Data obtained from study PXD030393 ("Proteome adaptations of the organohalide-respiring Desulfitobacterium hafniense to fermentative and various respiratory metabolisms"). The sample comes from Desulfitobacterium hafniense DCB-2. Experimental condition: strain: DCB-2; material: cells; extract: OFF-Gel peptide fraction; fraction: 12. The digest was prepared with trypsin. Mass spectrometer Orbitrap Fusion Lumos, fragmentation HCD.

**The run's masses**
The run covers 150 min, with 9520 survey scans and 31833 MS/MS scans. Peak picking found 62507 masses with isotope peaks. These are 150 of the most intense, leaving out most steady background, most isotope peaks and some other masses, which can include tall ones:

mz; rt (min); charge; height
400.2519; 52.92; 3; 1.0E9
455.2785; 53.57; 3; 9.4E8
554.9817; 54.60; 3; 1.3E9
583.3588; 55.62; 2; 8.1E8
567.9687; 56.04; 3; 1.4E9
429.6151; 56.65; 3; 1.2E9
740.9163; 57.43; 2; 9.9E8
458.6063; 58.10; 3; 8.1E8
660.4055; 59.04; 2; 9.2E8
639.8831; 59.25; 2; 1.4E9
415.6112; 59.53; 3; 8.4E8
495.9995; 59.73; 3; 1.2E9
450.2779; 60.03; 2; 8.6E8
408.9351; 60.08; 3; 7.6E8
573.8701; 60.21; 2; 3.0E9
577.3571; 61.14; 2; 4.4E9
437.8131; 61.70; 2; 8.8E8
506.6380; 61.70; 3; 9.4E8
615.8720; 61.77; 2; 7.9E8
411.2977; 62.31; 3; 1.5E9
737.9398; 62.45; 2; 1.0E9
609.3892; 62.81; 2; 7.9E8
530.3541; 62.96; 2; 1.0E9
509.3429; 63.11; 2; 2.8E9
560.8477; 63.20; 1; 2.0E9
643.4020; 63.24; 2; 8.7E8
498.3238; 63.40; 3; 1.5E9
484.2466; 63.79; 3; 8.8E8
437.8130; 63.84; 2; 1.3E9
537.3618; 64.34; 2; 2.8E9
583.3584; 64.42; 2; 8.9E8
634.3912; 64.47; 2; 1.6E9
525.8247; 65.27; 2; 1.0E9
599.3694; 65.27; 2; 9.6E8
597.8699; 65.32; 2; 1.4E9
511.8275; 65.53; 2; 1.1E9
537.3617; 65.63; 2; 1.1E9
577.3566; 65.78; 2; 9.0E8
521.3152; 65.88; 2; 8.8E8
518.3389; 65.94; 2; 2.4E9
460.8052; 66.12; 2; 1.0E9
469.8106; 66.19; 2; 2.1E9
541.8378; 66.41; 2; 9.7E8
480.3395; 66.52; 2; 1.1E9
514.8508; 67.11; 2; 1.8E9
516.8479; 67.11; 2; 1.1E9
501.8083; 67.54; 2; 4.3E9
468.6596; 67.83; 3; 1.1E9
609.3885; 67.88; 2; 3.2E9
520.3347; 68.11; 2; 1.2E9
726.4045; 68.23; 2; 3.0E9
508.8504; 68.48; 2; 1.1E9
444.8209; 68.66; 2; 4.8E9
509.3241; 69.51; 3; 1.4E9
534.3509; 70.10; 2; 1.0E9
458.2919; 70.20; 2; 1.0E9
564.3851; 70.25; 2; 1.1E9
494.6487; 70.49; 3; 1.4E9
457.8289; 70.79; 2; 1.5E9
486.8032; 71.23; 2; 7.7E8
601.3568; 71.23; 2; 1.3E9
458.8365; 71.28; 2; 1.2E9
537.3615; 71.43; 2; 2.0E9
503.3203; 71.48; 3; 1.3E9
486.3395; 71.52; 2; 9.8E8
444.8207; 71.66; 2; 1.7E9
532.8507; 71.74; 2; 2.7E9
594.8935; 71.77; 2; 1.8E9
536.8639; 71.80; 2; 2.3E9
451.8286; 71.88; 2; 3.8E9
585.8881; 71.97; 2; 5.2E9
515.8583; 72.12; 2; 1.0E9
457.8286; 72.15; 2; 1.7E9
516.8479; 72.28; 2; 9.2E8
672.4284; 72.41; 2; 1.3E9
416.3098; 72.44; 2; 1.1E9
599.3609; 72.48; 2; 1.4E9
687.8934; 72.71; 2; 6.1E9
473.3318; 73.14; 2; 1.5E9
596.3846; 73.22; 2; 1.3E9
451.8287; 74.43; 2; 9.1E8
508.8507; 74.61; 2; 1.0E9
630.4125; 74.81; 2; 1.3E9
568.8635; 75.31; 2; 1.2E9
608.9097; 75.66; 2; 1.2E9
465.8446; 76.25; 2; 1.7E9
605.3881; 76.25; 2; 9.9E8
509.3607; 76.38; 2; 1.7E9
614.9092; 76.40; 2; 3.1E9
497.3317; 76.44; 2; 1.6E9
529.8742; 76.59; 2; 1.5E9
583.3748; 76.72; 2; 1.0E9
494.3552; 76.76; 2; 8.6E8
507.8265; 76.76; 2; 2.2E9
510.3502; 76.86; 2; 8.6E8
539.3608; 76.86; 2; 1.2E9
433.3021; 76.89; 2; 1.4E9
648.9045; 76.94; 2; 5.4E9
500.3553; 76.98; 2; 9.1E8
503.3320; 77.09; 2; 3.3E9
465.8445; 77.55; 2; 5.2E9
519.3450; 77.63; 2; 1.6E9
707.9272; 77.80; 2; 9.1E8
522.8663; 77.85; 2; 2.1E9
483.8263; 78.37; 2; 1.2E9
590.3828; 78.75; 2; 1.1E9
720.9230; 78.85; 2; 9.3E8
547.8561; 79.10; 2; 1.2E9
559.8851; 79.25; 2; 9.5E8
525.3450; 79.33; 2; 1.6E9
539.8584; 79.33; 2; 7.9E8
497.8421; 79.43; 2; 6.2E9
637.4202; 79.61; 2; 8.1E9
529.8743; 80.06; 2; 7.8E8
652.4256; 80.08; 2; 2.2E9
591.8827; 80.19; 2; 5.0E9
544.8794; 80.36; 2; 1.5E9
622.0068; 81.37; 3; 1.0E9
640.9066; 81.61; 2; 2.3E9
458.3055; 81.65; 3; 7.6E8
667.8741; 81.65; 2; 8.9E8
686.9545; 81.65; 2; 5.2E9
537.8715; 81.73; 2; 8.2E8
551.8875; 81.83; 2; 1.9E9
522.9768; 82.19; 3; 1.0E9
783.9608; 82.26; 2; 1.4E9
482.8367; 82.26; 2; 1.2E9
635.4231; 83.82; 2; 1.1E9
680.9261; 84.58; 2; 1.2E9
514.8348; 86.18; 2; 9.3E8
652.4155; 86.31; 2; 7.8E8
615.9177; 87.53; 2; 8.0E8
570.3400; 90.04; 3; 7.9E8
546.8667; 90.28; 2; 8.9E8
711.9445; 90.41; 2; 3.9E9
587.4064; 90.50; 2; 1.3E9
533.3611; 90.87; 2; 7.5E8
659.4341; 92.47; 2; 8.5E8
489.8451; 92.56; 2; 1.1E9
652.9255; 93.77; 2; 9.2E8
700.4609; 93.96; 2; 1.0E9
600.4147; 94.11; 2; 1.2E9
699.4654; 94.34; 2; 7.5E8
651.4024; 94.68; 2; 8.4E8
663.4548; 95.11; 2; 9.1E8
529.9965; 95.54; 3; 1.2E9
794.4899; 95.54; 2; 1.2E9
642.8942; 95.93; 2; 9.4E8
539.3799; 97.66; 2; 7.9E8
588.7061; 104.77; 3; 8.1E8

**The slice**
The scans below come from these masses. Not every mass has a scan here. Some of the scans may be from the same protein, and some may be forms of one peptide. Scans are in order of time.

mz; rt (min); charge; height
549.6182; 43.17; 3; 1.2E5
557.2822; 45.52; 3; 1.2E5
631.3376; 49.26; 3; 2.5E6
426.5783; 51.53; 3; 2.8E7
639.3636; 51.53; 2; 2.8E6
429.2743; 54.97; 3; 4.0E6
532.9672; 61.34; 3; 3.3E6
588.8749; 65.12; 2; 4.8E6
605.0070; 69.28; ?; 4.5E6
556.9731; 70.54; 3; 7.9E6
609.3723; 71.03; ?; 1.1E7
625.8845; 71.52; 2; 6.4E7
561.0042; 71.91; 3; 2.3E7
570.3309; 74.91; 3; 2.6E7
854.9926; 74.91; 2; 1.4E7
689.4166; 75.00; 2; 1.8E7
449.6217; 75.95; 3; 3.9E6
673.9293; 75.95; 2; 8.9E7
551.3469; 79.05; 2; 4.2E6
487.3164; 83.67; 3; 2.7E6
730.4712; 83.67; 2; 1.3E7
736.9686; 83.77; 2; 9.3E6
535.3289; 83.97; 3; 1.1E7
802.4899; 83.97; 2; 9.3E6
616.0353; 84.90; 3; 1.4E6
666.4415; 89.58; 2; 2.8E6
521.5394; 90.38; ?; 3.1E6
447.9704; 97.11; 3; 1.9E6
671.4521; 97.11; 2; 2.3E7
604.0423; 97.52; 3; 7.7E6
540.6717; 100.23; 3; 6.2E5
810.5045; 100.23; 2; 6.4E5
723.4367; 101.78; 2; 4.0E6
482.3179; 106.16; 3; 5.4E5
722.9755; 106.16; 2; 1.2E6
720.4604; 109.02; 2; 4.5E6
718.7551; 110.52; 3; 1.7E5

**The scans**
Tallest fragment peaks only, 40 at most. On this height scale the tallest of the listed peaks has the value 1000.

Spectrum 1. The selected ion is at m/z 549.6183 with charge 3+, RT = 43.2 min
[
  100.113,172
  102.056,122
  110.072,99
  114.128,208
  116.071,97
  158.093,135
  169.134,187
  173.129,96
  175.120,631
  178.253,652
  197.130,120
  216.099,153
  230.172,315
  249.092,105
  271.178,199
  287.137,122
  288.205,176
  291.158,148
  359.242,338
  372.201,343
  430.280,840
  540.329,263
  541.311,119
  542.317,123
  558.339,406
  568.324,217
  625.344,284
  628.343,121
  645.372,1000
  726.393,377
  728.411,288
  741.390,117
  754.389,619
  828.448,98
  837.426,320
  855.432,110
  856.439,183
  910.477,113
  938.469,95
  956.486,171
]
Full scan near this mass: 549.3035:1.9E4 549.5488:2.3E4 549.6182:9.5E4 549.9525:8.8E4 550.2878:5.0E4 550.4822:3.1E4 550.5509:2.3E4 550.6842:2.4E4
Peak labels: 175.120 is y1, 288.205 is y2, 359.242 is y3, 430.280 is y4, 558.339 is y5, 645.372 is y6, 216.099 is b3, 372.201 is b4, 568.324 is b6, 625.344 is b7, 754.389 is b8, 855.432 is b9, 158.093 is y1-NH3, 271.178 is y2-NH3, 541.311 is y5-NH3, 628.343 is y6-NH3, 728.411 is y7-CH4SO, 837.426 is b9-H2O, 938.469 is b10-CH4SO, 540.329 is a6, 726.393 is a8, 169.134 is internal PV-CO, 197.130 is internal PV, 249.092 is internal TM[+15.9949], 287.137 is internal SQA, 102.056 is imm. E
Peptide call: GGTRPVGETM[+15.9949]SQAAIR, probability 99%

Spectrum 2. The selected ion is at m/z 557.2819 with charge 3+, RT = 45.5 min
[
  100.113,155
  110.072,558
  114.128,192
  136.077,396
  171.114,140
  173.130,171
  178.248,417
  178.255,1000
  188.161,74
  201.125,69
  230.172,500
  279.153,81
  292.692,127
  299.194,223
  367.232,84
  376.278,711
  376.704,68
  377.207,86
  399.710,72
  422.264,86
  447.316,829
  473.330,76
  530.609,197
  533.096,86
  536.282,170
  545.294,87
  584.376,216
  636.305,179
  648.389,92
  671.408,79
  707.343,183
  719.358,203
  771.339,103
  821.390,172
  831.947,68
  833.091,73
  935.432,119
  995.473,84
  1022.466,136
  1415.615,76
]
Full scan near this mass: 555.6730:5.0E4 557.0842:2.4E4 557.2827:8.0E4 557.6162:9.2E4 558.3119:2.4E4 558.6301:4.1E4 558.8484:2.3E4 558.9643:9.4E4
Peak labels: 376.278 is y1, 447.316 is y2, 584.376 is y3, 292.692 is y3^2, 671.408 is y4, 377.207 is b1, 771.339 is b4, 636.305 is b3-CH4SO, 707.343 is b4-CH4SO, 821.390 is b5-CH4SO, 935.432 is b6-CH4SO, 1022.466 is b7-CH4SO, 110.072 is imm. H, 136.077 is imm. Y, 230.172 is tag ion
Peptide call: [+229.1629]-M[+15.9949]YC[+57.0215]ANNSHAK[+229.1629], probability 90%

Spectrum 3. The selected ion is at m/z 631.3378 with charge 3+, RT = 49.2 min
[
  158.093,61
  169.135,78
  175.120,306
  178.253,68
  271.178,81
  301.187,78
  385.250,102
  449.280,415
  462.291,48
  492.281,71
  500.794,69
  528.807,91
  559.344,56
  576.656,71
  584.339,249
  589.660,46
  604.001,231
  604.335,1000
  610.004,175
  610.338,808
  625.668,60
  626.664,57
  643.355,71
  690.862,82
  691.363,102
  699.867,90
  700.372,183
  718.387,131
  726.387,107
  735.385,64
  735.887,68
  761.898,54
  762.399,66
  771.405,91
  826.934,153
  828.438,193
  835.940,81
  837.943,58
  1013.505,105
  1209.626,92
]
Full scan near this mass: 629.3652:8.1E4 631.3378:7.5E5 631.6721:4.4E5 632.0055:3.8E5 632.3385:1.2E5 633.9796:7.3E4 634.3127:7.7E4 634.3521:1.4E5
Peak labels: 175.120 is y1, 301.187 is b4^2, 492.281 is b8^2, 158.093 is y1-NH3, 271.178 is y2-NH3, 584.339 is b4-NH3, 625.668 is p-NH3^3
Peptide call: [+229.1629]-GGTRPVGETM[+31.9898]SQAAIR, probability 40%; or other, probability 60%

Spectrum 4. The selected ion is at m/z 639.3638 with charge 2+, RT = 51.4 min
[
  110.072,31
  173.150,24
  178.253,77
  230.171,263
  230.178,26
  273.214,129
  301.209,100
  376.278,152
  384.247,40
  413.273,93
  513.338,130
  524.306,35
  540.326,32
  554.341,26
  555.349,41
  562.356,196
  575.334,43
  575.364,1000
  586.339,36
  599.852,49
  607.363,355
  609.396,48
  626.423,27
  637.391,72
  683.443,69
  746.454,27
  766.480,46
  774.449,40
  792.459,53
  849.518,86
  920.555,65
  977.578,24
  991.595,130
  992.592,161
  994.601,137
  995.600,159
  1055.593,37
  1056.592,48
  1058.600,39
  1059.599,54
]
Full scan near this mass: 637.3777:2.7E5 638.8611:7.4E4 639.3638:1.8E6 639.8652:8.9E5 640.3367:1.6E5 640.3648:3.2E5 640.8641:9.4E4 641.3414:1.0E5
Peak labels: 376.278 is y1, 513.338 is y2, 626.423 is y3, 683.443 is y4, 301.209 is b1, 609.396 is y3-NH3, 766.480 is y5-CH4SO, 384.247 is b2-CH4SO, 273.214 is a1, 607.363 is p-CH4SO^2, 110.072 is imm. H, 230.171 is tag ion
Peptide call: [+229.1629]-AM[+15.9949]M[+15.9949]GLHK[+229.1629], probability 99%

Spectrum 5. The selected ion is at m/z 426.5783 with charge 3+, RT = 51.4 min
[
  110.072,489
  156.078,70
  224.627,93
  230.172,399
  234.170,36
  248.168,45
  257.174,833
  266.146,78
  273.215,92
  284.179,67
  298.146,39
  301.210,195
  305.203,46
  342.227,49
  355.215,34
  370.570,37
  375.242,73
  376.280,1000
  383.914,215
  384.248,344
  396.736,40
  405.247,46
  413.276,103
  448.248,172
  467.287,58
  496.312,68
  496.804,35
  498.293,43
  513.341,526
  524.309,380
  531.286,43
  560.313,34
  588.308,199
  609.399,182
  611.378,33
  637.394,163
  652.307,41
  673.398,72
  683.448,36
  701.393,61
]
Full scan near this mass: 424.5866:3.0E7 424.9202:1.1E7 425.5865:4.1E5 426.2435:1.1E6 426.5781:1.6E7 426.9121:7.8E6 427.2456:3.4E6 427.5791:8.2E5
The same neutral mass as scan 4, in a different charge state and at about the same time. Shared peaks include that scan's b1, y1, y2 and y4.
Peak labels: 376.280 is y1, 513.341 is y2, 257.174 is y2^2, 683.448 is y4, 342.227 is y4^2, 301.210 is b1, 448.248 is b2, 652.307 is b4, 496.312 is y2-NH3, 609.399 is y3-NH3, 305.203 is y3-NH3^2, 384.248 is b2-CH4SO, 531.286 is b3-CH4SO, 588.308 is b4-CH4SO, 701.393 is b5-CH4SO, 273.215 is a1, 405.247 is p-CH4SO^3, 110.072 is imm. H, 230.172 is tag ion
Peptide call: [+229.1629]-AM[+15.9949]M[+15.9949]GLHK[+229.1629], probability 99%

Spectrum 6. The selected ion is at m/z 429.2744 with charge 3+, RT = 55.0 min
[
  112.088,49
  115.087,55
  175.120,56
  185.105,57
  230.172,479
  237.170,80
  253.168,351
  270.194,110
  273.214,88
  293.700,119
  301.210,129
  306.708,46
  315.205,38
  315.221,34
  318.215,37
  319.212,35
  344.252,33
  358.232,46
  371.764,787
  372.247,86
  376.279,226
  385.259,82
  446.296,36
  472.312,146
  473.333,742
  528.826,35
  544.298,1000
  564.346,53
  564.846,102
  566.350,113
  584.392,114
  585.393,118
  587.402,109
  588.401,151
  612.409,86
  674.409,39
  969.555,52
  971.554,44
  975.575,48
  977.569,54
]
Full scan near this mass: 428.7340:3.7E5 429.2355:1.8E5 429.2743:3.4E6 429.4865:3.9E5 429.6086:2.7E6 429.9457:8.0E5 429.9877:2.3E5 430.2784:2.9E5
Peak labels: 376.279 is y1, 473.333 is y2, 237.170 is y2^2, 315.221 is y3^2, 371.764 is y4^2, 301.210 is b1, 372.247 is b2, 544.298 is b4, 612.409 is y3-NH3, 306.708 is y3-NH3^2, 273.214 is a1, 344.252 is a2, 270.194 is internal IR, 112.088 is imm. R-NH3, 230.172 is tag ion
Peptide call: [+229.1629]-AAGDIRPK[+229.1629], probability 99%

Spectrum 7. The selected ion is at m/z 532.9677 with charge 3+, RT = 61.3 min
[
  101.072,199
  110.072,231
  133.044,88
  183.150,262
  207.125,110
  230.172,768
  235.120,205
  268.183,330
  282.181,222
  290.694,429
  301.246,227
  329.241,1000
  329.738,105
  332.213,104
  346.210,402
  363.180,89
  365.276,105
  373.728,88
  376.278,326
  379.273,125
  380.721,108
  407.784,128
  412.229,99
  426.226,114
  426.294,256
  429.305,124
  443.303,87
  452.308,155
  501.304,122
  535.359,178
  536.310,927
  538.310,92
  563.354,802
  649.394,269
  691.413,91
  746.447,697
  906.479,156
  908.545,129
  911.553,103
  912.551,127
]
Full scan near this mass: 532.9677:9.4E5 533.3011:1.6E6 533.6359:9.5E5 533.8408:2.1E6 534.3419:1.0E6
Peak labels: 376.278 is y1, 536.310 is y2, 649.394 is y3, 746.447 is y4, 373.728 is y4^2, 906.479 is y5, 329.241 is b1, 426.294 is b2, 563.354 is b3, 282.181 is b3^2, 691.413 is b4, 346.210 is b4^2, 426.226 is b5^2, 301.246 is a1, 535.359 is a3, 207.125 is internal PH-CO, 235.120 is internal PH, 363.180 is internal PHQ, 101.072 is imm. Q, 110.072 is imm. H, 133.044 is imm. C(cam), 230.172 is tag ion
Peptide call: [+229.1629]-VPHQC[+57.0215]PIC[+57.0215]K[+229.1629], probability 99%

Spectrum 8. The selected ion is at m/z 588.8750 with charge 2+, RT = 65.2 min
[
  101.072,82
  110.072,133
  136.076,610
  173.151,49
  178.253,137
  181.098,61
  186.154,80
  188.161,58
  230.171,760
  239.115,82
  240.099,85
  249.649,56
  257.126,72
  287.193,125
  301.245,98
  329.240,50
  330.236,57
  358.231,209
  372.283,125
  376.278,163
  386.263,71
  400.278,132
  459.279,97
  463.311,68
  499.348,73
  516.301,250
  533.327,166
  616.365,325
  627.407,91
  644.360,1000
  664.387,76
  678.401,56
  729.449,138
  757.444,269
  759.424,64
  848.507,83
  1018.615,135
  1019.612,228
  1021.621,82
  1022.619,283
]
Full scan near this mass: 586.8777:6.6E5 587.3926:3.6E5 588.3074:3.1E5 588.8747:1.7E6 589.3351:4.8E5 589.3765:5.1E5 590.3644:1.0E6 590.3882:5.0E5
Peak labels: 376.278 is y1, 463.311 is y2, 664.387 is y4, 287.193 is b1, 400.278 is b2, 627.407 is b4, 372.283 is a2, 230.171 is tag ion
Peptide call: [+229.1629]-GIINSSK[+229.1629], probability 90%

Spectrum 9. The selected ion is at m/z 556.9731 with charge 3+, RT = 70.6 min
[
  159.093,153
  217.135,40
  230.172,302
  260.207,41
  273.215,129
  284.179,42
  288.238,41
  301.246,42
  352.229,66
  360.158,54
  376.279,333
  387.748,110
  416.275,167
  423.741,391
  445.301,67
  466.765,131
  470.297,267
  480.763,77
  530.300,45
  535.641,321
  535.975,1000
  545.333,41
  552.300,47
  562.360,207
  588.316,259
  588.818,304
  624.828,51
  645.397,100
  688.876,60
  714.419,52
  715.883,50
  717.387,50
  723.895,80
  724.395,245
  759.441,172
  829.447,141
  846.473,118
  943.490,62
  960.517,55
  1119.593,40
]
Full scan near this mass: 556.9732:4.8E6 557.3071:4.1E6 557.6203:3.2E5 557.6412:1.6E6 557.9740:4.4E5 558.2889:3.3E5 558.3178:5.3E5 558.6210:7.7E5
Peak labels: 376.279 is y1, 562.360 is y2, 846.473 is b5, 423.741 is b5^2, 960.517 is b6, 480.763 is b6^2, 545.333 is y2-NH3, 645.397 is y3-CH4SO, 759.441 is y4-CH4SO, 470.297 is b2-NH3, 284.179 is b3-NH3^2, 714.419 is b4-NH3, 829.447 is b5-NH3, 943.490 is b6-NH3, 535.641 is p-CH4SO^3, 360.158 is internal PFD, 159.093 is imm. W, 230.172 is tag ion
Peptide call: [+229.1629]-TRPFDNM[+15.9949]WK[+229.1629], probability 99%

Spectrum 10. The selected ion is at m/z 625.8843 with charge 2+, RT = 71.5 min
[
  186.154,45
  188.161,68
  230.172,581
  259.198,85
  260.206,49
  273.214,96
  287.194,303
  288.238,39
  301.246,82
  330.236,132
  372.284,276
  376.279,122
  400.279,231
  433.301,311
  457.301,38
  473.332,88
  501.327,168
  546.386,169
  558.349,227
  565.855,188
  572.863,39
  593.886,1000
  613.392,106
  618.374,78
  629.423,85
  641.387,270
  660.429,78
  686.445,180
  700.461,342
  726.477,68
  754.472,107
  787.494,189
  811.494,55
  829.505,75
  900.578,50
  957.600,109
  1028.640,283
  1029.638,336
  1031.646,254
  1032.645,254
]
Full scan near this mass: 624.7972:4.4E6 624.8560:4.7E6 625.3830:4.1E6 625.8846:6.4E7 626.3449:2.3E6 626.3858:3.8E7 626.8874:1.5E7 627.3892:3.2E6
Peak labels: 376.279 is y1, 433.301 is y2, 546.386 is y3, 287.194 is b1, 400.279 is b2, 501.327 is b3, 558.349 is b4, 629.423 is y4-CH4SO, 686.445 is y5-CH4SO, 787.494 is y6-CH4SO, 900.578 is y7-CH4SO, 641.387 is b5-CH4SO, 754.472 is b6-CH4SO, 811.494 is b7-CH4SO, 259.198 is a1, 372.284 is a2, 473.332 is a3, 593.886 is p-CH4SO^2, 230.172 is tag ion
Peptide call: [+229.1629]-GLTGM[+15.9949]IGK[+229.1629], probability 95%

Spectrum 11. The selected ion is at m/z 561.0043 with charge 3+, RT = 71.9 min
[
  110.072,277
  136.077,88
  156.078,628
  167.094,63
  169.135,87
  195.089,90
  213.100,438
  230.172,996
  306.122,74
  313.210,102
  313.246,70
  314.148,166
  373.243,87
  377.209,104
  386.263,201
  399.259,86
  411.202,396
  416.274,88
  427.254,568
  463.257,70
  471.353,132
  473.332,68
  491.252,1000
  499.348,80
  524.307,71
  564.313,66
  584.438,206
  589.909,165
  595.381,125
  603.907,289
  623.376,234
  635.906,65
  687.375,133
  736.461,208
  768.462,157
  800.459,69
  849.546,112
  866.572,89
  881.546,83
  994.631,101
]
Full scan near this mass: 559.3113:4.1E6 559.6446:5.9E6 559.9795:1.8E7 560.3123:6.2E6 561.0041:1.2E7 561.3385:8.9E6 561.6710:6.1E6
Peak labels: 156.078 is y1, 213.100 is y2, 314.148 is y3, 411.202 is y4, 768.462 is y5, 881.546 is y6, 994.631 is y7, 377.209 is b1, 491.252 is b2, 687.375 is b4, 800.459 is b5, 635.906 is b7^2, 195.089 is y2-H2O, 427.254 is b2-CH4SO, 524.307 is b3-CH4SO, 623.376 is b4-CH4SO, 736.461 is b5-CH4SO, 849.546 is b6-CH4SO, 463.257 is a2, 471.353 is internal LK[+229.1629], 584.438 is internal LLK[+229.1629], 110.072 is imm. H, 230.172 is tag ion
Peptide call: [+229.1629]-M[+15.9949]NPVLLK[+229.1629]PTGH, probability 99%

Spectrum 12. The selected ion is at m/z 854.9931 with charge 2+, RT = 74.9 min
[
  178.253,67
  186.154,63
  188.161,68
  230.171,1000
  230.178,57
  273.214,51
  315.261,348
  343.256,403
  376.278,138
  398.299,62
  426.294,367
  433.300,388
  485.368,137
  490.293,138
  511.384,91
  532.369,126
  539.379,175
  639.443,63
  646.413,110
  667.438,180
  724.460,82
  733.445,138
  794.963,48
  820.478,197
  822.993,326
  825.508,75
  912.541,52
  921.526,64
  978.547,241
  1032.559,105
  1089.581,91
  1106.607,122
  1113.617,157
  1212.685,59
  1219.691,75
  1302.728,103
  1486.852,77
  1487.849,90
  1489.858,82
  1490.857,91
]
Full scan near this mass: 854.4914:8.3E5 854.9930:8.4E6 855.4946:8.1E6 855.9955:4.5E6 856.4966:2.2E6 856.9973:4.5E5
Peak labels: 376.278 is y1, 433.300 is y2, 532.369 is y3, 646.413 is y4, 733.445 is y5, 820.478 is y6, 921.526 is y7, 978.547 is y8, 1106.607 is y9, 1219.691 is y10, 343.256 is b1, 490.293 is b2, 1089.581 is y9-NH3, 1302.728 is y11-CH4SO, 426.294 is b2-CH4SO, 539.379 is b3-CH4SO, 667.438 is b4-CH4SO, 724.460 is b5-CH4SO, 825.508 is b6-CH4SO, 912.541 is b7-CH4SO, 1113.617 is b9-CH4SO, 1212.685 is b10-CH4SO, 315.261 is a1, 822.993 is p-CH4SO^2, 230.171 is tag ion
Peptide call: [+229.1629]-LM[+15.9949]IQGTSSNVGK[+229.1629], probability 99%

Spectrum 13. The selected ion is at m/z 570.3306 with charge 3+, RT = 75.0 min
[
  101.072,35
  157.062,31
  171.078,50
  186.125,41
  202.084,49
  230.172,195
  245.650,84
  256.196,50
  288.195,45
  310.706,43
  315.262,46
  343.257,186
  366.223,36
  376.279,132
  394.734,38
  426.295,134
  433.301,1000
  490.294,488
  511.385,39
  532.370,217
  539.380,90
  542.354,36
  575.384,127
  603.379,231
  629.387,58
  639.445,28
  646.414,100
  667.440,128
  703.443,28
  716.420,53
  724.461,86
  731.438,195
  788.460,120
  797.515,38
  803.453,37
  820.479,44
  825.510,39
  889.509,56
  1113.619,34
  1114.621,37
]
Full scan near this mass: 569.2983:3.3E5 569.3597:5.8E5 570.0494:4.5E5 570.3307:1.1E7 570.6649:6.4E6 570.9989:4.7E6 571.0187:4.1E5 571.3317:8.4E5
Same neutral mass as scan 12, in a different charge state and at about the same time. Shared peaks include that scan's b1, b2, y1, y2, y3, y4 and y6.
Peak labels: 376.279 is y1, 433.301 is y2, 532.370 is y3, 646.414 is y4, 820.479 is y6, 343.257 is b1, 490.294 is b2, 603.379 is b3, 731.438 is b4, 788.460 is b5, 889.509 is b6, 629.387 is y4-NH3, 716.420 is y5-NH3, 803.453 is y6-NH3, 426.295 is b2-CH4SO, 539.380 is b3-CH4SO, 667.440 is b4-CH4SO, 724.461 is b5-CH4SO, 825.510 is b6-CH4SO, 1113.619 is b9-CH4SO, 315.262 is a1, 575.384 is a3, 703.443 is a4, 202.084 is internal SN, 101.072 is imm. Q, 230.172 is tag ion, 1114.621 is b9-CH4SO isotope
Peptide call: [+229.1629]-LM[+15.9949]IQGTSSNVGK[+229.1629], probability 99%

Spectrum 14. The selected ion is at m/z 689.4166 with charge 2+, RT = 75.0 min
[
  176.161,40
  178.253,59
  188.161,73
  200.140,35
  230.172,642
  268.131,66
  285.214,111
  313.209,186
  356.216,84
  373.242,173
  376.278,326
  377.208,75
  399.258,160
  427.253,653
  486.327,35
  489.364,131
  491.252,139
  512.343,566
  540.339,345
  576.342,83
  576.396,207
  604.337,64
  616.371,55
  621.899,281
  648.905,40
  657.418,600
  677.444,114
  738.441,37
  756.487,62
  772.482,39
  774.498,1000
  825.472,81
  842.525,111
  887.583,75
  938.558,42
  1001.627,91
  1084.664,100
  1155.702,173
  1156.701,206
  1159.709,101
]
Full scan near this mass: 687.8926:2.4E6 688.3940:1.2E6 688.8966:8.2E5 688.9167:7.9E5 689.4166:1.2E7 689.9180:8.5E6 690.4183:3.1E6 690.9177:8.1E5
Peak labels: 376.278 is y1, 489.364 is y2, 576.396 is y3, 677.444 is y4, 774.498 is y5, 887.583 is y6, 1001.627 is y7, 377.208 is b1, 491.252 is b2, 604.337 is b3, 756.487 is y5-H2O, 427.253 is b2-CH4SO, 540.339 is b3-CH4SO, 738.441 is b5-CH4SO, 825.472 is b6-CH4SO, 938.558 is b7-CH4SO, 576.342 is a3, 657.418 is p-CH4SO^2, 230.172 is tag ion
Peptide call: [+229.1629]-M[+15.9949]NIPTSLK[+229.1629], probability 99%

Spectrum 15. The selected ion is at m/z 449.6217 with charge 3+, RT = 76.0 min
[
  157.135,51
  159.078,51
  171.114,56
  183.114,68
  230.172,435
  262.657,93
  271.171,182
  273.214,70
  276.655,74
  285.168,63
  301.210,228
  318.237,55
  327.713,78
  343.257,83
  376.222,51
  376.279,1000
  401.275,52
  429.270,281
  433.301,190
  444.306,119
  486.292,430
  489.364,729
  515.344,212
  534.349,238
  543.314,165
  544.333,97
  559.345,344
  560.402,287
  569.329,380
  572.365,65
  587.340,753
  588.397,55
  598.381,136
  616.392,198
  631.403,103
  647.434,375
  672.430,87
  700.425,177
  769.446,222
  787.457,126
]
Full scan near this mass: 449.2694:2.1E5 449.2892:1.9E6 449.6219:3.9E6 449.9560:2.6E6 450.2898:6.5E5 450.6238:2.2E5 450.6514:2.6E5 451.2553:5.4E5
Peak labels: 376.279 is y1, 489.364 is y2, 560.402 is y3, 647.434 is y4, 301.210 is b1, 429.270 is b2, 486.292 is b3, 587.340 is b4, 700.425 is b5, 787.457 is b6, 569.329 is b4-H2O, 769.446 is b6-H2O, 273.214 is a1, 401.275 is a2, 559.345 is a4, 672.430 is a5, 159.078 is internal GT, 230.172 is tag ion
Peptide call: [+229.1629]-AQGTLSALK[+229.1629], probability 99%

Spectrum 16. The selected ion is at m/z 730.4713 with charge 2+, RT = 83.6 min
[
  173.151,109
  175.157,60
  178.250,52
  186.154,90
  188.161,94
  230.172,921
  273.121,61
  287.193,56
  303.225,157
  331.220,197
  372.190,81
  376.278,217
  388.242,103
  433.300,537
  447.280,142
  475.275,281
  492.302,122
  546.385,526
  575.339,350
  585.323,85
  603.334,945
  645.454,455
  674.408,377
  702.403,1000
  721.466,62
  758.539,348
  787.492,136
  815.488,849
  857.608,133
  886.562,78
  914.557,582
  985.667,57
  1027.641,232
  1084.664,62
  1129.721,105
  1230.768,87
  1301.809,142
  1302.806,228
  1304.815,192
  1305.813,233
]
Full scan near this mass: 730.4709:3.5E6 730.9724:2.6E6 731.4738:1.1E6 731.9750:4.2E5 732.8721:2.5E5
Peak labels: 376.278 is y1, 433.300 is y2, 546.385 is y3, 645.454 is y4, 758.539 is y5, 857.608 is y6, 985.667 is y7, 1129.721 is y9, 331.220 is b1, 388.242 is b2, 475.275 is b3, 603.334 is b4, 702.403 is b5, 815.488 is b6, 914.557 is b7, 1027.641 is b8, 1084.664 is b9, 585.323 is b4-H2O, 303.225 is a1, 447.280 is a3, 575.339 is a4, 674.408 is a5, 787.492 is a6, 886.562 is a7, 721.466 is p-H2O^2, 273.121 is internal GSQ, 372.190 is internal GSQV, 230.172 is tag ion
Peptide call: [+229.1629]-TGSQVIVLGK[+229.1629], probability 99%

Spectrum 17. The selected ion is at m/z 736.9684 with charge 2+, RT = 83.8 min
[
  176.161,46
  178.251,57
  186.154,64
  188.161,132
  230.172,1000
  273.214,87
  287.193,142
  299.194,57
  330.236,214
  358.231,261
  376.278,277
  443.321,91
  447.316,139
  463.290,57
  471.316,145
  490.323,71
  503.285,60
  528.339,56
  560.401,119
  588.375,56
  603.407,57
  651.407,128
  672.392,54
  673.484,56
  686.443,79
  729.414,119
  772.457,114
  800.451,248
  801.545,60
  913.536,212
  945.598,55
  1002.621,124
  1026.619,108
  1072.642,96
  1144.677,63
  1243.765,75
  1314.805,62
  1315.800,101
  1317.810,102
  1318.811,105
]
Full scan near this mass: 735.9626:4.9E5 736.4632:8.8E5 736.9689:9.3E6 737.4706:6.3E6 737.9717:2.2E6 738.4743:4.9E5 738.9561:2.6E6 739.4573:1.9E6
Peak labels: 376.278 is y1, 447.316 is y2, 560.401 is y3, 673.484 is y4, 801.545 is y6, 945.598 is y8, 1002.621 is y9, 287.193 is b1, 358.231 is b2, 471.316 is b3, 528.339 is b4, 672.392 is b6, 729.414 is b7, 800.451 is b8, 913.536 is b9, 1026.619 is b10, 330.236 is a2, 443.321 is a3, 772.457 is a8, 230.172 is tag ion
Peptide call: [+229.1629]-GAIGGSGALLAK[+229.1629], probability 99%

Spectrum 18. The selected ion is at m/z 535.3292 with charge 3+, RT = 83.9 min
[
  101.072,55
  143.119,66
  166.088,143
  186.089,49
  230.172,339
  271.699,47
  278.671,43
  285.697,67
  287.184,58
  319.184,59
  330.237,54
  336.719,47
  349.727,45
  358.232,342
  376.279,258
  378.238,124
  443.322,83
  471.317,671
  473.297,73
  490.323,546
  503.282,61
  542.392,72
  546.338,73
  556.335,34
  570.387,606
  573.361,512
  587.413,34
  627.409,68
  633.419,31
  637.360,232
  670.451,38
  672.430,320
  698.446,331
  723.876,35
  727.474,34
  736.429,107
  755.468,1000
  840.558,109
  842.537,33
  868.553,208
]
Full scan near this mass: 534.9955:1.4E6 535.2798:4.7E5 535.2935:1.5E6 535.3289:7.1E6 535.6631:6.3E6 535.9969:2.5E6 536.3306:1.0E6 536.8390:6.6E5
Peak labels: 376.279 is y1, 490.323 is y2, 637.360 is y3, 319.184 is y3^2, 736.429 is y4, 358.232 is b1, 471.317 is b2, 570.387 is b3, 698.446 is b4, 755.468 is b5, 868.553 is b6, 473.297 is y2-NH3, 573.361 is y3-CH4SO, 287.184 is y3-CH4SO^2, 672.430 is y4-CH4SO, 842.537 is y6-CH4SO, 330.237 is a1, 443.322 is a2, 542.392 is a3, 670.451 is a4, 727.474 is a5, 840.558 is a6, 186.089 is internal QG, 101.072 is imm. Q, 230.172 is tag ion
Peptide call: [+229.1629]-QLVQGIVM[+15.9949]NK[+229.1629], probability 99%

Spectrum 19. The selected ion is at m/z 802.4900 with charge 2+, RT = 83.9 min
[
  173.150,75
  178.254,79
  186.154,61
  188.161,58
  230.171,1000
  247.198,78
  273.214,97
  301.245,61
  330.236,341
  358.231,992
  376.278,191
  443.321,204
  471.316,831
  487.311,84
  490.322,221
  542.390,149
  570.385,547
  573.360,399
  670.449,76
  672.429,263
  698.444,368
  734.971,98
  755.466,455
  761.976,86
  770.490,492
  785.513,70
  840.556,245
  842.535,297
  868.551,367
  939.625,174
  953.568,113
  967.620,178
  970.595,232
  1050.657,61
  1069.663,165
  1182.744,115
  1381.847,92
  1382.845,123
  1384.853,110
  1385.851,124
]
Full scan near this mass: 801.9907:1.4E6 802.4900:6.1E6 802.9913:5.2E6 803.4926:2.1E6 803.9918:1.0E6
Same neutral mass as scan 18, at another charge and at about the same time. Shared peaks include that scan's b1, b2, b3, b4, b5, b6, y1 and y2.
Peak labels: 376.278 is y1, 490.322 is y2, 358.231 is b1, 471.316 is b2, 570.385 is b3, 698.444 is b4, 755.466 is b5, 868.551 is b6, 967.620 is b7, 573.360 is y3-CH4SO, 672.429 is y4-CH4SO, 785.513 is y5-CH4SO, 842.535 is y6-CH4SO, 970.595 is y7-CH4SO, 1069.663 is y8-CH4SO, 1182.744 is y9-CH4SO, 1050.657 is b8-CH4SO, 330.236 is a1, 443.321 is a2, 542.390 is a3, 670.449 is a4, 840.556 is a6, 939.625 is a7, 770.490 is p-CH4SO^2, 230.171 is tag ion
Peptide call: [+229.1629]-QLVQGIVM[+15.9949]NK[+229.1629], probability 99%

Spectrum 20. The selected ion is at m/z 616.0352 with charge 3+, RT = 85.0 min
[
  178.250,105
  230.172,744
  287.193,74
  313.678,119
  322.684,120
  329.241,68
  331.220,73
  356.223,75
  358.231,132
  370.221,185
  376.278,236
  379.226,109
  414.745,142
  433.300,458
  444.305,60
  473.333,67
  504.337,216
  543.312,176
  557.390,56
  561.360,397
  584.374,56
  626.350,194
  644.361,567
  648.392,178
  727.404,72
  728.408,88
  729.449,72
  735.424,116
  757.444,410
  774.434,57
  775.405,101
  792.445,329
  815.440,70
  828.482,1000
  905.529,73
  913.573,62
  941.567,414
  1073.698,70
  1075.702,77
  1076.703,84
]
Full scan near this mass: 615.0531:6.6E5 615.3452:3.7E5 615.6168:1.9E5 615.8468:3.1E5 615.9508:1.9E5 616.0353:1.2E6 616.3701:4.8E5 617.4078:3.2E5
Peak labels: 376.278 is y1, 433.300 is y2, 504.337 is y3, 561.360 is y4, 648.392 is y5, 735.424 is y6, 792.445 is y7, 905.529 is y8, 358.231 is b1, 543.312 is b3, 644.361 is b4, 757.444 is b5, 828.482 is b6, 941.567 is b7, 774.434 is y7-H2O, 626.350 is b4-H2O, 729.449 is a5, 913.573 is a7, 230.172 is tag ion
Peptide call: [+229.1629]-QGQTIALLGSSGAGK[+229.1629], probability 99%

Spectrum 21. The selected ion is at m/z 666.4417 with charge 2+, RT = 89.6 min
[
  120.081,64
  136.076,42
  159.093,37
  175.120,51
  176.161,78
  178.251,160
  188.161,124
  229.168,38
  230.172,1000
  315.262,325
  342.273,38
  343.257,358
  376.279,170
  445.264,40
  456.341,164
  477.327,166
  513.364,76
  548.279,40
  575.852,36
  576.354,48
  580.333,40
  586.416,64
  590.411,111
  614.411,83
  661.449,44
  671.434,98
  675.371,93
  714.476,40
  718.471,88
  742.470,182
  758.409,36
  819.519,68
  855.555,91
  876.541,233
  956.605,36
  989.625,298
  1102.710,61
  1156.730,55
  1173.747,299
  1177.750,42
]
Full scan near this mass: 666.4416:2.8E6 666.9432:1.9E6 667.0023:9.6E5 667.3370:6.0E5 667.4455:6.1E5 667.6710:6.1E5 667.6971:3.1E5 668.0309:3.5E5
Peak labels: 376.279 is y1, 477.327 is y2, 590.411 is y3, 661.449 is y4, 718.471 is y5, 819.519 is y6, 876.541 is y7, 989.625 is y8, 343.257 is b1, 456.341 is b2, 513.364 is b3, 614.411 is b4, 671.434 is b5, 742.470 is b6, 855.555 is b7, 956.605 is b8, 315.262 is a1, 586.416 is a4, 714.476 is a6, 230.172 is tag ion
Peptide call: [+229.1629]-ILGTGALTK[+229.1629], probability 75%; or other, probability 25%

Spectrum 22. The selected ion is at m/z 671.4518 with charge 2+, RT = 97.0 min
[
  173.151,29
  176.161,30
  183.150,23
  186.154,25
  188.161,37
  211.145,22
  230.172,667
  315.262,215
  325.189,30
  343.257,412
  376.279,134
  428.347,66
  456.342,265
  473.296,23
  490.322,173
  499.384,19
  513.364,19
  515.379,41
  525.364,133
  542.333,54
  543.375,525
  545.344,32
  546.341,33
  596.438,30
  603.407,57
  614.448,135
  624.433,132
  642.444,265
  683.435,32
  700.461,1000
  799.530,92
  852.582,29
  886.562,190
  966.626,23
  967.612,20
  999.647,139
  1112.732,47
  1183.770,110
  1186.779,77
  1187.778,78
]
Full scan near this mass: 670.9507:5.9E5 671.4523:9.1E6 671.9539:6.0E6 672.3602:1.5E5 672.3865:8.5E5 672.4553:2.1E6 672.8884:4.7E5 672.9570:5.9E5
Peak labels: 376.279 is y1, 490.322 is y2, 603.407 is y3, 700.461 is y4, 799.530 is y5, 886.562 is y6, 999.647 is y7, 343.257 is b1, 456.342 is b2, 543.375 is b3, 642.444 is b4, 852.582 is b6, 966.626 is b7, 473.296 is y2-NH3, 683.435 is y4-NH3, 525.364 is b3-H2O, 624.433 is b4-H2O, 315.262 is a1, 428.347 is a2, 515.379 is a3, 614.448 is a4, 183.150 is internal PL-CO, 211.145 is internal PL, 325.189 is internal PLN, 230.172 is tag ion
Peptide call: [+229.1629]-LISVPLNK[+229.1629], probability 99%

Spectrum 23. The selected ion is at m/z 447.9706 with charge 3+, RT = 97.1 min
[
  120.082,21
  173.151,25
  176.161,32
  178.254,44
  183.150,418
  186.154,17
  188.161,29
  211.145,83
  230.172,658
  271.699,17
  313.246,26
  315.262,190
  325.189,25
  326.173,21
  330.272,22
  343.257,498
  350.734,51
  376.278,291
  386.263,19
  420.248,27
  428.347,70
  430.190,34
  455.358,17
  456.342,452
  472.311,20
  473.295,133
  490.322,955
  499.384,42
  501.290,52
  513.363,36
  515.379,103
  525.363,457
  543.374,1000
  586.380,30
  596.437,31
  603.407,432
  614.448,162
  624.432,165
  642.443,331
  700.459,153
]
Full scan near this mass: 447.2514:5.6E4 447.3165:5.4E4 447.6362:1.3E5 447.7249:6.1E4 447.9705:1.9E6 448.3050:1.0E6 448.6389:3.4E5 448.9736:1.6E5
Same neutral mass as scan 22, in a different charge state and at about the same time. The peaks in common include that scan's b1, b2, b3, b4, y1, y2, y3 and y4.
Peak labels: 376.278 is y1, 490.322 is y2, 603.407 is y3, 700.459 is y4, 350.734 is y4^2, 343.257 is b1, 456.342 is b2, 543.374 is b3, 642.443 is b4, 472.311 is y2-H2O, 473.295 is y2-NH3, 586.380 is y3-NH3, 525.363 is b3-H2O, 624.432 is b4-H2O, 315.262 is a1, 428.347 is a2, 515.379 is a3, 614.448 is a4, 183.150 is internal PL-CO, 211.145 is internal PL, 325.189 is internal PLN, 230.172 is tag ion
Peptide call: [+229.1629]-LISVPLNK[+229.1629], probability 99%

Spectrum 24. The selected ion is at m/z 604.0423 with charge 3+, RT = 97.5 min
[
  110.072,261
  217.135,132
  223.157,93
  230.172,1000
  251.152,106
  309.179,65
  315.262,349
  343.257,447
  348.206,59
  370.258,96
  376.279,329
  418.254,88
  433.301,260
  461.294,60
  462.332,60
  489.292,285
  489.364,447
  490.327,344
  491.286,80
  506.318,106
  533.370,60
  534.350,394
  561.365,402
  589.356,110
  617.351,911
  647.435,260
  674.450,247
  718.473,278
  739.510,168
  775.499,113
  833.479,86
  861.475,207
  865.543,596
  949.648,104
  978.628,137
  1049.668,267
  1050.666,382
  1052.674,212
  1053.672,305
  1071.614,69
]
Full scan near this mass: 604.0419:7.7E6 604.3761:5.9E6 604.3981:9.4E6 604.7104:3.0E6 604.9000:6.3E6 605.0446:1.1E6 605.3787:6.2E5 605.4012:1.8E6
Peak labels: 376.279 is y1, 489.364 is y2, 739.510 is y4, 370.258 is y4^2, 949.648 is y6, 418.254 is b2, 489.292 is b3, 617.351 is b4, 861.475 is b6, 1071.614 is b8, 461.294 is a3, 589.356 is a4, 833.479 is a6, 348.206 is internal PLH, 110.072 is imm. H, 230.172 is tag ion
Peptide call: [+229.1629]-STAQPFPLHLLK[+229.1629], probability 99%
Probably co-isolated: [+229.1629]-IFALTGK[+229.1629]/2 at m/z 604.40, with 433.301 is y2, 490.327 is b2, 534.350 is y3, 561.365 is b3, 647.435 is y4, 674.450 is b4, 718.473 is y5, 775.499 is b5, 865.543 is y6

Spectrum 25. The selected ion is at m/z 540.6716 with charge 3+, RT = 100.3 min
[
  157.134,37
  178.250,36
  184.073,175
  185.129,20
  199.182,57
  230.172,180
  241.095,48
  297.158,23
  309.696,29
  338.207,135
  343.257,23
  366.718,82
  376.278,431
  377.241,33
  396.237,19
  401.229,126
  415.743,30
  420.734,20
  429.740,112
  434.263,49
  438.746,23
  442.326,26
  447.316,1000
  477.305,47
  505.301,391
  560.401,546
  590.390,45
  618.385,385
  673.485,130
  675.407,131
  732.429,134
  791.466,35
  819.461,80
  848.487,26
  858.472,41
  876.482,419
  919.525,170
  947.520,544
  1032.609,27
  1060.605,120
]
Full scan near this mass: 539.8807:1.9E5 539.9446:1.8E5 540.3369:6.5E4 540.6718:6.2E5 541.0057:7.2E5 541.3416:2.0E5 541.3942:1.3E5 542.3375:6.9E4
Relative to scan 17, this peptide measures about 147.07 Da heavier. Shared peaks include scan 17's y1, y2, y3 and y4. Moved by the same mass: scan 17's b1 to 434.263 (b2 here), b2 to 505.301 (b3 here), b3 to 618.385 (b4 here), b4 to 675.407 (b5 here), b6 to 819.461 (b7 here).
Peak labels: 376.278 is y1, 447.316 is y2, 560.401 is y3, 673.485 is y4, 377.241 is b1, 434.263 is b2, 505.301 is b3, 618.385 is b4, 675.407 is b5, 732.429 is b6, 819.461 is b7, 876.482 is b8, 947.520 is b9, 1060.605 is b10, 858.472 is b8-H2O, 477.305 is a3, 590.390 is a4, 791.466 is a7, 848.487 is a8, 919.525 is a9, 1032.609 is a10, 157.134 is internal AI-CO, 185.129 is internal AI, 230.172 is tag ion
Peptide call: [+229.1629]-FGAIGGSGALLAK[+229.1629], probability 99%

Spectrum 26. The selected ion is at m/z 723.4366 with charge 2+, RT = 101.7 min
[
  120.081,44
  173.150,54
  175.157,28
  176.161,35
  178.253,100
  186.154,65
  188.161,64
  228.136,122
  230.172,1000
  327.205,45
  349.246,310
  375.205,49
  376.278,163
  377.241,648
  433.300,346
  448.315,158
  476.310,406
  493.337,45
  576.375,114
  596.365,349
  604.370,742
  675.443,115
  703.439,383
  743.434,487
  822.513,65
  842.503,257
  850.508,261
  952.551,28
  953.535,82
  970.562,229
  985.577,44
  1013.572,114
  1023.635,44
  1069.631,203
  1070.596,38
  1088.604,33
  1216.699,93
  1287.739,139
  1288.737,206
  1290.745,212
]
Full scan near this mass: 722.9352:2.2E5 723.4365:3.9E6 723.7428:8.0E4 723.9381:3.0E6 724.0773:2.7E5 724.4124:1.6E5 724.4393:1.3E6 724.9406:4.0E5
Peak labels: 376.278 is y1, 433.300 is y2, 596.365 is y3, 743.434 is y4, 842.503 is y5, 970.562 is y6, 1069.631 is y7, 377.241 is b1, 476.310 is b2, 604.370 is b3, 703.439 is b4, 850.508 is b5, 1013.572 is b6, 1070.596 is b7, 953.535 is y6-NH3, 349.246 is a1, 448.315 is a2, 576.375 is a3, 675.443 is a4, 822.513 is a5, 985.577 is a6, 228.136 is internal VQ, 327.205 is internal VQV, 375.205 is internal QVF, 120.081 is imm. F, 230.172 is tag ion
Peptide call: [+229.1629]-FVQVFYGK[+229.1629], probability 99%

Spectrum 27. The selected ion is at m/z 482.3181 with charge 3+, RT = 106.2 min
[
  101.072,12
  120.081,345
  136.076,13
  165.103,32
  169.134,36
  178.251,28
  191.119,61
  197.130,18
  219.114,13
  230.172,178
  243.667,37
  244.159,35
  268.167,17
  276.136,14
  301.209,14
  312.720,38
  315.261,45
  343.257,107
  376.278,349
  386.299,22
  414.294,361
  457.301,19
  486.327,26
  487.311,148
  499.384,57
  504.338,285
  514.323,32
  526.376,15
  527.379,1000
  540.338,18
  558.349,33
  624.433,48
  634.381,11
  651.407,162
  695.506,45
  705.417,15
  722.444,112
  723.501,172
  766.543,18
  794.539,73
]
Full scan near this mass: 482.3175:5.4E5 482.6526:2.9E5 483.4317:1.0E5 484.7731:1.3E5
Peak labels: 376.278 is y1, 504.338 is y2, 651.407 is y3, 722.444 is y4, 343.257 is b1, 414.294 is b2, 527.379 is b3, 624.433 is b4, 723.501 is b5, 794.539 is b6, 486.327 is y2-H2O, 487.311 is y2-NH3, 244.159 is y2-NH3^2, 634.381 is y3-NH3, 705.417 is y4-NH3, 315.261 is a1, 386.299 is a2, 499.384 is a3, 695.506 is a5, 766.543 is a6, 169.134 is internal PV-CO, 191.119 is internal AF-CO, 197.130 is internal PV, 219.114 is internal AF, 268.167 is internal PVA, 276.136 is internal FQ, 101.072 is imm. Q, 120.081 is imm. F, 230.172 is tag ion
Peptide call: [+229.1629]-IALPVAFQK[+229.1629], probability 99%

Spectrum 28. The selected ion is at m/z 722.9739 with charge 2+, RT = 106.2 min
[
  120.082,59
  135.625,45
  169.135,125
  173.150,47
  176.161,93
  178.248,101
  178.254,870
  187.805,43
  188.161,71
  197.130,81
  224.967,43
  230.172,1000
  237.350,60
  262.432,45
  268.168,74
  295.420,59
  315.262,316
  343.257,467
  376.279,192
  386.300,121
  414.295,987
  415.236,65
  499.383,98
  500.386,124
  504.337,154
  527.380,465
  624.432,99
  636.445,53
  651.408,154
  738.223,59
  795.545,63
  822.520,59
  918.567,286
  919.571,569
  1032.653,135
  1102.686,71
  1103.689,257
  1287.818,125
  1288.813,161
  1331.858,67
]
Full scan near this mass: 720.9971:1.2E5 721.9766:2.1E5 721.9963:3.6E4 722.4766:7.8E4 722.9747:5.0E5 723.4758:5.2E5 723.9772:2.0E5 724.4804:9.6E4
Same neutral mass as scan 27, in a different charge state and at about the same time. Recurring here: that scan's b1, b2, b3, b4, y1, y2 and y3.
Peak labels: 376.279 is y1, 504.337 is y2, 651.408 is y3, 918.567 is y6, 1102.686 is y8, 343.257 is b1, 414.295 is b2, 527.380 is b3, 624.432 is b4, 315.262 is a1, 386.300 is a2, 499.383 is a3, 169.135 is internal PV-CO, 197.130 is internal PV, 268.168 is internal PVA, 415.236 is internal PVAF, 120.082 is imm. F, 230.172 is tag ion
Peptide call: [+229.1629]-IALPVAFQK[+229.1629], probability 99%

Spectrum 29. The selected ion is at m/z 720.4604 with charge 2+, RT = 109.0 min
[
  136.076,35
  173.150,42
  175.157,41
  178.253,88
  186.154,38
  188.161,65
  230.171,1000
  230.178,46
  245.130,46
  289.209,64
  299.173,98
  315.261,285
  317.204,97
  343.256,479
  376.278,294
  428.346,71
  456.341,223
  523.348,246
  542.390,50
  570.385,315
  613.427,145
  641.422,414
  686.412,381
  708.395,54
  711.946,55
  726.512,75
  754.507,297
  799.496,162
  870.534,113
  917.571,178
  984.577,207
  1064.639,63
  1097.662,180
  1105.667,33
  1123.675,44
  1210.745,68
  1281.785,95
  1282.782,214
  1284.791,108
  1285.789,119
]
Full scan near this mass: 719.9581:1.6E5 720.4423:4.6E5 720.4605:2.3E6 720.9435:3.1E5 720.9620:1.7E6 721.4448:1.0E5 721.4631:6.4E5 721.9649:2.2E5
Peak labels: 376.278 is y1, 523.348 is y2, 686.412 is y3, 799.496 is y4, 870.534 is y5, 984.577 is y6, 1097.662 is y7, 343.256 is b1, 456.341 is b2, 570.385 is b3, 641.422 is b4, 754.507 is b5, 917.571 is b6, 1064.639 is b7, 315.261 is a1, 428.346 is a2, 542.390 is a3, 613.427 is a4, 726.512 is a5, 711.946 is p-NH3^2, 299.173 is internal INA, 136.076 is imm. Y, 230.171 is tag ion
Peptide call: [+229.1629]-LINAIYFK[+229.1629], probability 99%

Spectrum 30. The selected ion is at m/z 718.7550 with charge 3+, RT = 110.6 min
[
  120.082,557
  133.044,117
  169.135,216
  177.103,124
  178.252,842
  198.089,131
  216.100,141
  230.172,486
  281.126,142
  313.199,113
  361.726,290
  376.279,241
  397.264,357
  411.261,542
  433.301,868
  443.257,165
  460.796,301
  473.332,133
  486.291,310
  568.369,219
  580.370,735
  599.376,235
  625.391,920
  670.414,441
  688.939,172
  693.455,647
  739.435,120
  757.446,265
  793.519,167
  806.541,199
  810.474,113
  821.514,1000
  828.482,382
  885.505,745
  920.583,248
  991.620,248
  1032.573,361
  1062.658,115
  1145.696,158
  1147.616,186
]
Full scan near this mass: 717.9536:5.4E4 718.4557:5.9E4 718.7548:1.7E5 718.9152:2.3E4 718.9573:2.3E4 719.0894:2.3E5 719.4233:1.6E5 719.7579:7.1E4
Peak labels: 376.279 is y1, 433.301 is y2, 580.370 is y3, 693.455 is y4, 806.541 is y5, 486.291 is b2, 599.376 is b3, 670.414 is b4, 757.446 is b5, 828.482 is b6, 885.505 is b7, 1032.573 is b8, 739.435 is b5-H2O, 810.474 is b6-H2O, 198.089 is internal NT-H2O, 216.100 is internal NT, 120.082 is imm. F, 230.172 is tag ion
Peptide call: [+229.1629]-QQLASAGFNTTILFGK[+229.1629], probability 99%

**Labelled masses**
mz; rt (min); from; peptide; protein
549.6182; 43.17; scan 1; GGTRPVGETM[+15.9949]SQAAIR; cobQ
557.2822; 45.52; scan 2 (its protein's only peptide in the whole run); [+229.1629]-M[+15.9949]YC[+57.0215]ANNSHAK[+229.1629]; Transcriptional regulator, XRE family (B8FPE3) (rests on one peptide)
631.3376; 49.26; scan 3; [+229.1629]-GGTRPVGETM[+31.9898]SQAAIR (only a guess); cobQ, if the peptide is right
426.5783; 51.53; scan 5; [+229.1629]-AM[+15.9949]M[+15.9949]GLHK[+229.1629]; cobQ
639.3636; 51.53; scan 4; [+229.1629]-AM[+15.9949]M[+15.9949]GLHK[+229.1629]; cobQ
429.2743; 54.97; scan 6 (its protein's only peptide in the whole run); [+229.1629]-AAGDIRPK[+229.1629]; Alkyl hydroperoxide reductase F subunit (B8FTZ5) (rests on one peptide)
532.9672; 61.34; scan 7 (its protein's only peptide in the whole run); [+229.1629]-VPHQC[+57.0215]PIC[+57.0215]K[+229.1629]; DUF2089 domain-containing protein (B8FZS2) (rests on one peptide)
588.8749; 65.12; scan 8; [+229.1629]-GIINSSK[+229.1629]; Adenine DNA glycosylase (B8FVN1)
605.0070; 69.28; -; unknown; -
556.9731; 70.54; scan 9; [+229.1629]-TRPFDNM[+15.9949]WK[+229.1629]; DUF3893 domain-containing protein (B8FVS6)
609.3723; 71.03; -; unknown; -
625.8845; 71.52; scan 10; [+229.1629]-GLTGM[+15.9949]IGK[+229.1629]; Hydro-lyase, Fe-S type, tartrate/fumarate subfamily, beta subunit (B8FVJ9)
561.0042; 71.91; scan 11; [+229.1629]-M[+15.9949]NPVLLK[+229.1629]PTGH; cobQ
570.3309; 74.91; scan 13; [+229.1629]-LM[+15.9949]IQGTSSNVGK[+229.1629]; cobQ
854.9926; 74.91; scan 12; [+229.1629]-LM[+15.9949]IQGTSSNVGK[+229.1629]; cobQ
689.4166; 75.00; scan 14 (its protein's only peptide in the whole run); [+229.1629]-M[+15.9949]NIPTSLK[+229.1629]; Uncharacterized protein (B8FZS3) (rests on one peptide)
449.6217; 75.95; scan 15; [+229.1629]-AQGTLSALK[+229.1629]; cobQ
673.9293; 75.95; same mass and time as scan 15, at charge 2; [+229.1629]-AQGTLSALK[+229.1629]; cobQ
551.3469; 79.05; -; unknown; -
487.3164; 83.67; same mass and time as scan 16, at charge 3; [+229.1629]-TGSQVIVLGK[+229.1629]; cobQ
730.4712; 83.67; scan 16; [+229.1629]-TGSQVIVLGK[+229.1629]; cobQ
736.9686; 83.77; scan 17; [+229.1629]-GAIGGSGALLAK[+229.1629]; Hydro-lyase, Fe-S type, tartrate/fumarate subfamily, beta subunit (B8FVJ9)
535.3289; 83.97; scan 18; [+229.1629]-QLVQGIVM[+15.9949]NK[+229.1629]; cobQ
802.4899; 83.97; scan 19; [+229.1629]-QLVQGIVM[+15.9949]NK[+229.1629]; cobQ
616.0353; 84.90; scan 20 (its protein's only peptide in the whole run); [+229.1629]-QGQTIALLGSSGAGK[+229.1629]; rsgA (rests on one peptide)
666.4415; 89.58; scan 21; [+229.1629]-ILGTGALTK[+229.1629] (uncertain); -
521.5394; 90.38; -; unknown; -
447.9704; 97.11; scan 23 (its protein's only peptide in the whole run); [+229.1629]-LISVPLNK[+229.1629]; Methyl-accepting chemotaxis sensory transducer (B8FPD3) (rests on one peptide)
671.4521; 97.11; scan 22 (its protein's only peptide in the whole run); [+229.1629]-LISVPLNK[+229.1629]; Methyl-accepting chemotaxis sensory transducer (B8FPD3) (rests on one peptide)
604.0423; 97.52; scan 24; [+229.1629]-STAQPFPLHLLK[+229.1629]; DUF3893 domain-containing protein (B8FVS6)
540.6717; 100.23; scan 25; [+229.1629]-FGAIGGSGALLAK[+229.1629]; Hydro-lyase, Fe-S type, tartrate/fumarate subfamily, beta subunit (B8FVJ9)
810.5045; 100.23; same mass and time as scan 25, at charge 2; [+229.1629]-FGAIGGSGALLAK[+229.1629]; Hydro-lyase, Fe-S type, tartrate/fumarate subfamily, beta subunit (B8FVJ9)
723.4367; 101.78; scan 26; [+229.1629]-FVQVFYGK[+229.1629]; DUF3893 domain-containing protein (B8FVS6)
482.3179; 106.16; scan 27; [+229.1629]-IALPVAFQK[+229.1629]; Adenine DNA glycosylase (B8FVN1)
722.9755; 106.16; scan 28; [+229.1629]-IALPVAFQK[+229.1629]; Adenine DNA glycosylase (B8FVN1)
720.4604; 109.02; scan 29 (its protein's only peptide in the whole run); [+229.1629]-LINAIYFK[+229.1629]; Proteinase inhibitor I4 serpin (B8G0U4) (rests on one peptide)
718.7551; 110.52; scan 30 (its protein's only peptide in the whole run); [+229.1629]-QQLASAGFNTTILFGK[+229.1629]; DUF362 domain-containing protein (B8FY96) (rests on one peptide)

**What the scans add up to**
- Scans 1, 4, 5, 11, 12, 13, 15, 16, 18 and 19: 7 peptides of Cobyric acid synthase (cobQ, B8G242). These scans cover residues 10-21, 79-108, 194-203, 470-485 and 507-513 of its 514 residues. Scan 3 may belong here too.
- Scans 8, 27 and 28: 2 peptides of Adenine DNA glycosylase (Dhaf_4428, B8FVN1). These scans cover residues 2-8 and 386-394 of its 401 residues.
- Scans 9, 24 and 26: 3 peptides of DUF3893 domain-containing protein (Dhaf_0647, B8FVS6). These scans cover residues 167-174, 616-624 and 791-802 of its 854 residues.
- Scans 10, 17 and 25: 3 peptides of Hydro-lyase, Fe-S type, tartrate/fumarate subfamily, beta subunit (Dhaf_4396, B8FVJ9). These scans cover residues 97-104 and 123-135 of its 185 residues.